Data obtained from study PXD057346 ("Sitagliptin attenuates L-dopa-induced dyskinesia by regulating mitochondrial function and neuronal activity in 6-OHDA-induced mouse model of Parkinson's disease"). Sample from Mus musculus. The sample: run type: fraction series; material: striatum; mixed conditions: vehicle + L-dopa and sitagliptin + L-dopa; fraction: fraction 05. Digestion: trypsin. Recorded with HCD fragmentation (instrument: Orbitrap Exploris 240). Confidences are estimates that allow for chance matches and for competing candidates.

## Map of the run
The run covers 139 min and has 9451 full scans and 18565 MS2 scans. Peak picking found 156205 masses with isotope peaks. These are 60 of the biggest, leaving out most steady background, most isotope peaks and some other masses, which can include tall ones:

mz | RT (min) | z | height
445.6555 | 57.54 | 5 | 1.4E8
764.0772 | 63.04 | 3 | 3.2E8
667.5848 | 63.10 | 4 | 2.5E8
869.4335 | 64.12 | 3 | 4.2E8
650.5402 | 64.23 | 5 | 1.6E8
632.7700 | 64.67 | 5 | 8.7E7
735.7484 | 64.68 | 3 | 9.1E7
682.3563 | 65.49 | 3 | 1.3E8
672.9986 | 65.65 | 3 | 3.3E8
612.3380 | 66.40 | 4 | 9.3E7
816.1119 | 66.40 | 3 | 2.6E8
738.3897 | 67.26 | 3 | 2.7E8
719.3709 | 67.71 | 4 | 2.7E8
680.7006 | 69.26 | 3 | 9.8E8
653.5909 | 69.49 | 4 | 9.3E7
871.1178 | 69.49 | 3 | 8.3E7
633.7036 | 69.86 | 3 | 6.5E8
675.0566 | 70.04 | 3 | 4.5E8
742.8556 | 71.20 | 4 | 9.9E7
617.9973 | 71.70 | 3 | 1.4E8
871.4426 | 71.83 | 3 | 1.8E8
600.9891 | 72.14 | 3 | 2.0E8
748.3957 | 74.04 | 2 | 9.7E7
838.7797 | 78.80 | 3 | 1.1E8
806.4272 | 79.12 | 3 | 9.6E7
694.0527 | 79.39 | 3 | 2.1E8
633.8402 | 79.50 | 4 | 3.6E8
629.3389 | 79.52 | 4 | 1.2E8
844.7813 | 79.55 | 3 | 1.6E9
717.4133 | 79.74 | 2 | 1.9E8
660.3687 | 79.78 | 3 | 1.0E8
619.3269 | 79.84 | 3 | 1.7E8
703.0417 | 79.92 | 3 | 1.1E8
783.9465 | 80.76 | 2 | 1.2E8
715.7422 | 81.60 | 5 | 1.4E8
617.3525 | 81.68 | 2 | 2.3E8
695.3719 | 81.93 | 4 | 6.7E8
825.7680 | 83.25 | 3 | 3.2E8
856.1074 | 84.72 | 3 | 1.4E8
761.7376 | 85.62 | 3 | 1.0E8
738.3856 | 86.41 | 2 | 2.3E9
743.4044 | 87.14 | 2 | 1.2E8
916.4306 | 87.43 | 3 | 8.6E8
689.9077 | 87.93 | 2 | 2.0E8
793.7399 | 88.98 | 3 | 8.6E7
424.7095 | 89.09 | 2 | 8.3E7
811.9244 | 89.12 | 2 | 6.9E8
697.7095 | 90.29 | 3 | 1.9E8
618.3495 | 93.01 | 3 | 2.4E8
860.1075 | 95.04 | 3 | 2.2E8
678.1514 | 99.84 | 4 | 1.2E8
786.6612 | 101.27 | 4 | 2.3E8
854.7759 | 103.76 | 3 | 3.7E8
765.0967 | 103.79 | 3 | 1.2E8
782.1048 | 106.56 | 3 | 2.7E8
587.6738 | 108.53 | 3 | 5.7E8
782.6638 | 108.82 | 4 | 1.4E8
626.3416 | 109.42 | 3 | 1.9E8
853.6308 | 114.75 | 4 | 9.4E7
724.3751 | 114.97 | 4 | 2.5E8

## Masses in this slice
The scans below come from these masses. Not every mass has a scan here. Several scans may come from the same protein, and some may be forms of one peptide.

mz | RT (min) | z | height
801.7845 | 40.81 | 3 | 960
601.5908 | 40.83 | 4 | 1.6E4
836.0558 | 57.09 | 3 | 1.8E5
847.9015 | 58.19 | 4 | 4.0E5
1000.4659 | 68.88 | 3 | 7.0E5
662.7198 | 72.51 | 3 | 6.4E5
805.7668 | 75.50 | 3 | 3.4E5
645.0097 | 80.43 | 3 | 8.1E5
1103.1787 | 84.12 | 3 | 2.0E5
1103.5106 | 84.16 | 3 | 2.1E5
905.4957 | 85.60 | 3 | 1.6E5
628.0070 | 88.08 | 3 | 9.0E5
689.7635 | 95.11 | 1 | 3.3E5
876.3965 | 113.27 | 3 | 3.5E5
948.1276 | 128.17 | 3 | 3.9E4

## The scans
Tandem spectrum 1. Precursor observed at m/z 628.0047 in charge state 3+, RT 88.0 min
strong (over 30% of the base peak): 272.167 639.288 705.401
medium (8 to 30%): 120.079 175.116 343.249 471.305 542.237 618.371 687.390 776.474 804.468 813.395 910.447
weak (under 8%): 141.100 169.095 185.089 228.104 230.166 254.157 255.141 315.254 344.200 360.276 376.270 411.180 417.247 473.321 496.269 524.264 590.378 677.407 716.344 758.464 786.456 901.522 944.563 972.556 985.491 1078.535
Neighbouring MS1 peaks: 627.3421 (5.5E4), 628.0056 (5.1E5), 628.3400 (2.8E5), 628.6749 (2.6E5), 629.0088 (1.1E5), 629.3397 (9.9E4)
Labelled peaks: y1 +R = 175.12; y2 +P = 272.17; y6 = 716.34; y7 +P = 813.40; y8 +P = 910.45; y10 +PA = 1078.54; b1 +[+229.1629]-I = 343.25; b2 +Q = 471.31; b3 +F = 618.37; b4 +S = 705.40; b5 +V = 804.47; b6 +P = 901.52; b7 +A = 972.56; y2-H2O = 254.16; y2-NH3 = 255.14; b4-H2O = 687.39; b5-H2O = 786.46; a1 = 315.25; a3 = 590.38; a4 = 677.41; a5 = 776.47; a7 = 944.56; internal PA-CO = 141.10; internal PA = 169.10; internal PS = 185.09; internal PPSQ[+0.9840] = 411.18; internal PPSQ[+0.9840]L = 524.26; internal PSQ[+0.9840]LD = 542.24; internal PPSQ[+0.9840]LD = 639.29; imm F = 120.08; tag ion = 230.17
Proposed peptide: [+229.1629]-IQFSVPAPPSQ[+0.9840]LDPR (highly likely, 95%)
From: Protein phosphatase 1 regulatory subunit 1B (Ppp1r1b, Q60829)

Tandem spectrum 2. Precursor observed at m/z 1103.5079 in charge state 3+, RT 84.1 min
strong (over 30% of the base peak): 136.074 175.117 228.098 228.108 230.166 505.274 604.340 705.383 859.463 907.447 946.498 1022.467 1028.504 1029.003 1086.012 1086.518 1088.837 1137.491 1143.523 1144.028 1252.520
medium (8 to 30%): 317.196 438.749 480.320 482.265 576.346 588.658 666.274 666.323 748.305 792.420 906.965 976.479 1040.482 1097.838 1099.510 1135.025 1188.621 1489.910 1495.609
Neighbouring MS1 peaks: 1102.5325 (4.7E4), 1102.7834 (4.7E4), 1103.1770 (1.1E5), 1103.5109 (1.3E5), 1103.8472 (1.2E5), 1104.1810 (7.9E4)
Labelled peaks: y1 +R = 175.12; y7^2 = 438.75; y8^2 +S = 482.27; y15^2 = 906.97; y17^2 +NE = 1028.50; y18^2 +D = 1086.01; y19^2 +N[+0.9840] = 1143.52; b1 +[+229.1629]-S = 317.20; b3 +ST = 505.27; b4 +V = 604.34; b5 +T = 705.38; b6 +S = 792.42; b7 +D = 907.45; b8 +D = 1022.47; b9 +N[+0.9840] = 1137.49; b10 +D = 1252.52; b12 +NE = 1495.61; y7-NH3 = 859.46; y8-NH3 = 946.50; y10-NH3 = 1188.62; y19-NH3^2 = 1135.03; a4 = 576.35; imm Y = 136.07; tag ion = 230.17; y17^2 isotope = 1029.00; y18^2 isotope = 1086.52; y19^2 isotope = 1144.03
Proposed peptide: [+229.1629]-SSTVTSDDN[+0.9840]DNEYTTELELSPFSTIRR via the M+1 peak (highly likely, 85%)
From: Prosaposin receptor GPR37 (Gpr37, Q9QY42)

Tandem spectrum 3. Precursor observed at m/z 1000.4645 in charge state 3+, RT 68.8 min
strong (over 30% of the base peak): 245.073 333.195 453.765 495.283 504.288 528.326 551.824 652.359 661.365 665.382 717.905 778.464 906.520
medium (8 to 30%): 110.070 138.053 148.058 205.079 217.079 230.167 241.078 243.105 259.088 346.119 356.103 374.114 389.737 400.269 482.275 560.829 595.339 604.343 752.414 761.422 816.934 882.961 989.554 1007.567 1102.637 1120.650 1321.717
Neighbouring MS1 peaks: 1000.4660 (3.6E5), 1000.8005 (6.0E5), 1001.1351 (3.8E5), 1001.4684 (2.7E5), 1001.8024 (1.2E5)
Labelled peaks: y1 +E = 148.06; y2 +G = 205.08; b2 +[+229.1629]-AV = 400.27; b3 +Q = 528.33; b4 +H = 665.38; b4^2 = 333.20; b5 +L = 778.46; b5^2 = 389.74; b6 +Q = 906.52; b6^2 = 453.77; b7 +T = 1007.57; b7^2 = 504.29; b8 +I = 1120.65; b8^2 = 560.83; b9^2 +S = 604.34; b10 +N = 1321.72; b10^2 = 661.37; b11^2 +L = 717.91; b12^2 +S = 761.42; b14^2 +EN = 882.96; b7-H2O = 989.55; b7-H2O^2 = 495.28; b8-H2O = 1102.64; b8-H2O^2 = 551.82; b9-H2O^2 = 595.34; b10-H2O^2 = 652.36; b12-H2O^2 = 752.41; b13-H2O^2 = 816.93; internal SE = 217.08; internal EE-H2O = 241.08; internal NQ = 243.11; internal ED = 245.07; internal EE = 259.09; internal SEE = 346.12; internal EED-H2O = 356.10; internal EED = 374.11; imm H = 110.07; tag ion = 230.17
Proposed peptide: [+229.1629]-AVQHLQTISNLSENQASEEEDELGE (almost certain, 99%)
From: Protein phosphatase 1 regulatory subunit 1B (Ppp1r1b, Q60829)

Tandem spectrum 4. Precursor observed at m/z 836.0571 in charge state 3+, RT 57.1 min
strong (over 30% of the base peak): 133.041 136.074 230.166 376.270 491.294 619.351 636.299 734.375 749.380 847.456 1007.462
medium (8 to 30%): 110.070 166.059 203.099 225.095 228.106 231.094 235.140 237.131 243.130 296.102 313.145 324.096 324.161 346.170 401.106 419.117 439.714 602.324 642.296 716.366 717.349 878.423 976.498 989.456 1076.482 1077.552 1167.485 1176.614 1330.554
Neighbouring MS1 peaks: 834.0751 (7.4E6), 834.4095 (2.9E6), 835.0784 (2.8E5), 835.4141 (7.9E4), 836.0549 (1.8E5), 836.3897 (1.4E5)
Labelled peaks: y1 +K[+229.1629] = 376.27; y2 +D = 491.29; y3 +Q = 619.35; y4 +D = 734.38; y5 +I = 847.46; y6 +E = 976.50; y7 +T = 1077.55; y8 +V = 1176.61; b2 +VH = 237.13; b3 +S = 324.16; b7 = 636.30; b8 +L = 749.38; b9 +E = 878.42; b9^2 = 439.71; b10 +E = 1007.46; b11 +C[+57.0215] = 1167.49; b12 +Y = 1330.55; y3-NH3 = 602.32; y4-H2O = 716.37; y4-NH3 = 717.35; b10-H2O = 989.46; internal TE-CO = 203.10; internal HS = 225.10; internal TE = 231.09; internal LE = 243.13; internal C[+57.0215]Y-CO = 296.10; internal PSGA = 313.15; internal C[+57.0215]Y = 324.10; internal EEC[+57.0215]-H2O = 401.11; internal EEC[+57.0215] = 419.12; imm H = 110.07; imm C(cam) = 133.04; imm Y = 136.07; tag ion = 230.17
Proposed peptide: VHSPSGALEEC[+57.0215]YVTEIDQDK[+229.1629] (almost certain, 99%)
From: Filamin-A (Flna, Q8BTM8)

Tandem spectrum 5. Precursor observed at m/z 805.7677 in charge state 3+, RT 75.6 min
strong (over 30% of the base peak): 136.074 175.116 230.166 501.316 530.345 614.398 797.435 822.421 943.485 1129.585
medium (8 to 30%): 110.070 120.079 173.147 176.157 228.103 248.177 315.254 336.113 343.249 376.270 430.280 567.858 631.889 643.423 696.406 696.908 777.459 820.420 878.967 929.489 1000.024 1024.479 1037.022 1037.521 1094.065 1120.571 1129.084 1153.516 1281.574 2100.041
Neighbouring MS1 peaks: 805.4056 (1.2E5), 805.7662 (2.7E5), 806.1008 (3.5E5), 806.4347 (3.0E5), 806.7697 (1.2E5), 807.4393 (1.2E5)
Labelled peaks: y1 +R = 175.12; y6 = 822.42; y8 +SD = 1024.48; y9 +E = 1153.52; y10 +Q = 1281.57; y15^2 = 1037.02; b1 +[+229.1629]-L = 343.25; b2 +S = 430.28; b3 +A = 501.32; b4 +L = 614.40; b5 +Y = 777.46; b6^2 +K[+229.1629] = 567.86; b7^2 +Q = 631.89; b8^2 +E = 696.41; b10^2 +SD = 797.44; b11^2 +Y = 878.97; b12^2 +E = 943.49; b13^2 +I = 1000.02; a1 = 315.25; imm Y = 136.07; tag ion = 230.17; b8^2 isotope = 696.91; y15^2 isotope = 1037.52
Proposed peptide: [+229.1629]-LSALYK[+229.1629]QESDYEILER (almost certain, 99%)
From: Isoleucine--tRNA ligase, cytoplasmic (Iars1, Q8BU30)

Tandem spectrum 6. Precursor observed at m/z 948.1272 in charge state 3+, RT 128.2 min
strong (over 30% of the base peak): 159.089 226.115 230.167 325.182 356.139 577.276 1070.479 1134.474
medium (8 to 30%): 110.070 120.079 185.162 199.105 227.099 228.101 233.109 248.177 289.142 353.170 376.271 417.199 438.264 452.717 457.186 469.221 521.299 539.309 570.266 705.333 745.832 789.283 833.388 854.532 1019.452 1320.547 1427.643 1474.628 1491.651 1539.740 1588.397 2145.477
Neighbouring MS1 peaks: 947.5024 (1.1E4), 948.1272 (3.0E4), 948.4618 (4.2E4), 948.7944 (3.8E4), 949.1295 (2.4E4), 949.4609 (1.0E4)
Labelled peaks: y2 +VD = 233.11; b3 +[+229.1629]-EAM[+15.9949] = 577.28; b4 +Q = 705.33; b5 +Q = 833.39; b7 +AD = 1019.45; b8 +D = 1134.47; b9 +W = 1320.55; b8-CH4SO = 1070.48; b12-CH4SO = 1539.74; internal PQV = 325.18; internal PEE = 356.14; internal IPQV = 438.26; internal TPEE = 457.19; internal PEEI = 469.22; internal PQVIT = 539.31; imm W = 159.09; tag ion = 230.17
Proposed peptide: [+229.1629]-EAM[+15.9949]QQADDWLGIPQVITPEEIVD (highly likely, 90%)
From: Filamin-A (Flna, Q8BTM8)

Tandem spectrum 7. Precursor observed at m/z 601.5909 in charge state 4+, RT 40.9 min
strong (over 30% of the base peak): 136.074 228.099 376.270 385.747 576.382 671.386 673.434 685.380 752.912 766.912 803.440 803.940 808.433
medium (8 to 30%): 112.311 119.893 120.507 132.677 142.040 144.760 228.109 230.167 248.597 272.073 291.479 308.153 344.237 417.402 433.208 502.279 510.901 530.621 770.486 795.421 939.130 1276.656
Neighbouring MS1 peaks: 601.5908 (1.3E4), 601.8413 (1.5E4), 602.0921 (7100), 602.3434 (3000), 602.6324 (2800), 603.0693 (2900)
Labelled peaks: y1 +K[+229.1629] = 376.27; y3 +SL = 576.38; y4 +P = 673.43; y5 +P = 770.49; y5^2 = 385.75; b8^2 = 685.38; b9^2 +Y = 766.91; b10-H2O^2 = 808.43; imm Y = 136.07; tag ion = 230.17
Proposed peptide: [+229.1629]-SK[+229.1629]RPNPC[+57.0215]AYTPPSLK[+229.1629] (highly likely, 90%)
From: Protein phosphatase 1 regulatory subunit 1B (Ppp1r1b, Q60829)

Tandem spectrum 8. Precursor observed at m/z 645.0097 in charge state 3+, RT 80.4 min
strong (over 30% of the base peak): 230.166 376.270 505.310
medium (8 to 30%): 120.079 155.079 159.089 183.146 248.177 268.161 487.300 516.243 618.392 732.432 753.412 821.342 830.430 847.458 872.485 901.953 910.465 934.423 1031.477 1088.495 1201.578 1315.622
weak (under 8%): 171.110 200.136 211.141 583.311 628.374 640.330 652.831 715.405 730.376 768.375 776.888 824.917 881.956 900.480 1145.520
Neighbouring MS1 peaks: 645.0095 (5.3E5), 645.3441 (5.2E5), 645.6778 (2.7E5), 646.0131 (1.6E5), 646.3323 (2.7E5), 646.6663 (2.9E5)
Labelled peaks: y1 +K[+229.1629] = 376.27; y2 +E = 505.31; y3 +L = 618.39; y4 +N = 732.43; y5 +D = 847.46; y10^2 = 776.89; y12^2 +PL = 881.96; y13^2 +G = 910.47; b2 +LG = 171.11; b3 +P = 268.16; b7 = 753.41; b8 +F = 900.48; b10 +WD = 1201.58; b11 +N = 1315.62; y2-H2O = 487.30; y4-NH3 = 715.41; y5-NH3 = 830.43; y10-NH3^2 = 768.38; y11-NH3^2 = 824.92; y13-NH3^2 = 901.95; a8 = 872.49; internal GP = 155.08; internal PL-CO = 183.15; internal PL = 211.14; internal PLTRD = 583.31; internal PLTRDF = 730.38; imm F = 120.08; imm W = 159.09; tag ion = 230.17
Proposed peptide: LGPLTRDFWDNLEK[+229.1629] (almost certain, 99%)
From: Apolipoprotein A-I (Apoa1, Q00623)

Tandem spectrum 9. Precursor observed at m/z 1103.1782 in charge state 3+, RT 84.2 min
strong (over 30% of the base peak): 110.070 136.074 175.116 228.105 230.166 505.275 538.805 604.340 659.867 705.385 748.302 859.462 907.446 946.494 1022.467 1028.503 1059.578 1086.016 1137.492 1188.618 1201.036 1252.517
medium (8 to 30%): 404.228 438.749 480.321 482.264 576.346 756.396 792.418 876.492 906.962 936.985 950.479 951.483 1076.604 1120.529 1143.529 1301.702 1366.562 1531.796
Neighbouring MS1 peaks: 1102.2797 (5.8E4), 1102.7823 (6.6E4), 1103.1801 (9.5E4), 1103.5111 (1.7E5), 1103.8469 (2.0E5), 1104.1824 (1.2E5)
Labelled peaks: y1 +R = 175.12; y7 = 876.49; y7^2 = 438.75; y8^2 +S = 482.26; y9 +L = 1076.60; y9^2 = 538.81; y11^2 +LE = 659.87; y15^2 = 906.96; y17^2 +NE = 1028.50; y18^2 +D = 1086.02; y19^2 +N[+0.9840] = 1143.53; y20^2 +D = 1201.04; b2 +[+229.1629]-SS = 404.23; b3 +T = 505.28; b4 +V = 604.34; b5 +T = 705.39; b6 +S = 792.42; b7 +D = 907.45; b8 +D = 1022.47; b9 +N[+0.9840] = 1137.49; b10 +D = 1252.52; b11 +N = 1366.56; y7-NH3 = 859.46; y8-NH3 = 946.49; y9-NH3 = 1059.58; y10-NH3 = 1188.62; y11-NH3 = 1301.70; y13-NH3 = 1531.80; a4 = 576.35; imm Y = 136.07; tag ion = 230.17
Proposed peptide: [+229.1629]-SSTVTSDDN[+0.9840]DNEYTTELELSPFSTIRR (almost certain, 99%)
From: Prosaposin receptor GPR37 (Gpr37, Q9QY42)

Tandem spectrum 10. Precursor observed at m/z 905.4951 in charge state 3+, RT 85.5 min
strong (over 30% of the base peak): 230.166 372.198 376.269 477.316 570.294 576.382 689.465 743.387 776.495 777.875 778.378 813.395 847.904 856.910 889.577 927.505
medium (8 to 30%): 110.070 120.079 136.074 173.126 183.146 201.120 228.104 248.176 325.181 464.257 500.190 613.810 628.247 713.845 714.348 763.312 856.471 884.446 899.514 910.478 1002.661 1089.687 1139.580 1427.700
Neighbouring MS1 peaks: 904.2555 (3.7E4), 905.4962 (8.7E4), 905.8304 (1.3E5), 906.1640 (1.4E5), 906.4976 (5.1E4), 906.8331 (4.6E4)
Labelled peaks: y1 +K[+229.1629] = 376.27; y2 +T = 477.32; y3 +V = 576.38; y4 +L = 689.47; y5 +S = 776.50; y6 +L = 889.58; y7 +I = 1002.66; y8 +S = 1089.69; b4 = 743.39; b4^2 = 372.20; b5 +L = 856.47; b6 +A = 927.51; b6^2 = 464.26; b8 +PN[+0.9840] = 1139.58; b8^2 = 570.29; b9^2 +S = 613.81; b11^2 +AE = 713.85; b12^2 +Q = 777.88; b13^2 +A = 813.40; b14^2 +S = 856.91; b6-NH3 = 910.48; b14-H2O^2 = 847.90; a6 = 899.51; internal SI-CO = 173.13; internal SI = 201.12; internal PN[+0.9840]SAE = 500.19; internal PN[+0.9840]SAEQ = 628.25; tag ion = 230.17; b11^2 isotope = 714.35; b12^2 isotope = 778.38
Proposed peptide: [+229.1629]-RNQDLAPN[+0.9840]SAEQASILSLVTK[+229.1629] (almost certain, 98%)
From: Interleukin enhancer-binding factor 2 (Ilf2, Q9CXY6)

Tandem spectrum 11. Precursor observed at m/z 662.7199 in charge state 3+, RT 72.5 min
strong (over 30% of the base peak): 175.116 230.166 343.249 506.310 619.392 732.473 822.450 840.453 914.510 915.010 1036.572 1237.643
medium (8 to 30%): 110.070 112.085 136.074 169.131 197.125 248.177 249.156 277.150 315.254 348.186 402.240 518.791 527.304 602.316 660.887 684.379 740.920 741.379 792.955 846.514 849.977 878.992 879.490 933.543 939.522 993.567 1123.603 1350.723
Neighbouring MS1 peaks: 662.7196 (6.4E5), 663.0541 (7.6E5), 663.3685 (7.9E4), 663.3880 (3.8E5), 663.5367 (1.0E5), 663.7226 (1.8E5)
Labelled peaks: y1 +R = 175.12; y3 +NL = 402.24; y5 +AE = 602.32; y9^2 = 527.30; y12^2 +INS = 684.38; y13^2 +L = 740.92; y14^2 +Y = 822.45; b1 +[+229.1629]-L = 343.25; b2 +Y = 506.31; b3 +L = 619.39; b4 +I = 732.47; b5 +N = 846.51; b6 +S = 933.54; b12^2 = 792.96; b13^2 +N = 849.98; y7-NH3 = 840.45; y8-NH3 = 939.52; y9-NH3 = 1036.57; y9-NH3^2 = 518.79; y10-NH3 = 1123.60; y11-NH3 = 1237.64; y12-NH3 = 1350.72; a1 = 315.25; precursor^2 = 993.57; internal PV-CO = 169.13; internal PV = 197.13; internal YL-CO = 249.16; internal YL = 277.15; imm R-NH3 = 112.09; imm Y = 136.07; tag ion = 230.17
Proposed peptide: [+229.1629]-LYLINSPVVRAENLR (almost certain, 99%)
From: Isoleucine--tRNA ligase, cytoplasmic (Iars1, Q8BU30)

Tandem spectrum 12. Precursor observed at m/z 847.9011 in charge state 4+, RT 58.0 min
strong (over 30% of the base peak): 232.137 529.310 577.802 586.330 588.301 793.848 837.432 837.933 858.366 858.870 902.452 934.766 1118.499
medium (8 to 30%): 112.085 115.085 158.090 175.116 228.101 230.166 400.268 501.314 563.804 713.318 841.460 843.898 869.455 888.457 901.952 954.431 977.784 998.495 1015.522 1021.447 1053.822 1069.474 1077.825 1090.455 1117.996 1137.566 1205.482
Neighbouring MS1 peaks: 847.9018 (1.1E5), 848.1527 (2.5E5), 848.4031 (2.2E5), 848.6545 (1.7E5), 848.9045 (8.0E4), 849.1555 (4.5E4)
Labelled peaks: y1 +R = 175.12; y2 +G = 232.14; y5 +QVE = 588.30; y10 = 1090.46; y11 +D = 1205.48; y14^2 +PQR = 793.85; y15^2 +E = 858.37; y19^2 = 1069.47; y19^3 = 713.32; y20^2 +P = 1118.00; b2 +[+229.1629]-GL = 400.27; b3 +E = 529.31; b4 +G = 586.33; b6 +PW = 869.46; b7 +E = 998.50; b8^2 +R = 577.80; b13^2 = 837.43; b14^2 +E = 901.95; y1-NH3 = 158.09; b8-NH3 = 1137.57; a3 = 501.31; a6 = 841.46; imm R-NH3 = 112.09; tag ion = 230.17; b13^2 isotope = 837.93; y15^2 isotope = 858.87; b14^2 isotope = 902.45; y20^2 isotope = 1118.50
Proposed peptide: [+229.1629]-GLEGPWERPPPLDEPQRDGNSEDQVEGR (almost certain, 99%)
From: Protein phosphatase 1 regulatory subunit 1B (Ppp1r1b, Q60829)

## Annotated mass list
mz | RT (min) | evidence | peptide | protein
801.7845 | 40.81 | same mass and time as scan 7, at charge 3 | [+229.1629]-SK[+229.1629]RPNPC[+57.0215]AYTPPSLK[+229.1629] | Ppp1r1b
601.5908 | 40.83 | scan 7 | [+229.1629]-SK[+229.1629]RPNPC[+57.0215]AYTPPSLK[+229.1629] | Ppp1r1b
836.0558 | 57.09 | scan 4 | VHSPSGALEEC[+57.0215]YVTEIDQDK[+229.1629] | Flna
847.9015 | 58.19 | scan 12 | [+229.1629]-GLEGPWERPPPLDEPQRDGNSEDQVEGR | Ppp1r1b
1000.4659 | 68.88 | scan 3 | [+229.1629]-AVQHLQTISNLSENQASEEEDELGE | Ppp1r1b
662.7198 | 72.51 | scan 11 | [+229.1629]-LYLINSPVVRAENLR | Iars1
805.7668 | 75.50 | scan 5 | [+229.1629]-LSALYK[+229.1629]QESDYEILER | Iars1
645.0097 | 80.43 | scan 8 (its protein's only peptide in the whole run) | LGPLTRDFWDNLEK[+229.1629] | Apoa1 (rests on one peptide)
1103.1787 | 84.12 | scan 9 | [+229.1629]-SSTVTSDDN[+0.9840]DNEYTTELELSPFSTIRR | Gpr37
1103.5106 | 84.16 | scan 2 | [+229.1629]-SSTVTSDDN[+0.9840]DNEYTTELELSPFSTIRR via the M+1 peak | Gpr37
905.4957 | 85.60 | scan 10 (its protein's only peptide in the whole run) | [+229.1629]-RNQDLAPN[+0.9840]SAEQASILSLVTK[+229.1629] | Ilf2 (rests on one peptide)
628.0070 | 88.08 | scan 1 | [+229.1629]-IQFSVPAPPSQ[+0.9840]LDPR | Ppp1r1b
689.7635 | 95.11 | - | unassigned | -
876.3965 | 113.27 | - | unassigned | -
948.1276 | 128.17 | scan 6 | [+229.1629]-EAM[+15.9949]QQADDWLGIPQVITPEEIVD | Flna

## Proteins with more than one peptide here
- Scans 1, 3, 7 and 12: 4 peptides of Protein phosphatase 1 regulatory subunit 1B (Ppp1r1b, Q60829). These scans cover residues 9-23, 66-105 and 151-178 of its 194 residues.
- Scans 4 and 6: 2 peptides of Filamin-A (Flna, Q8BTM8). These scans cover residues 227-249 and 2368-2387 of its 2647 residues.
- Scans 5 and 11: 2 peptides of Isoleucine--tRNA ligase, cytoplasmic (Iars1, Q8BU30). These scans cover residues 263-278 and 625-639 of its 1262 residues.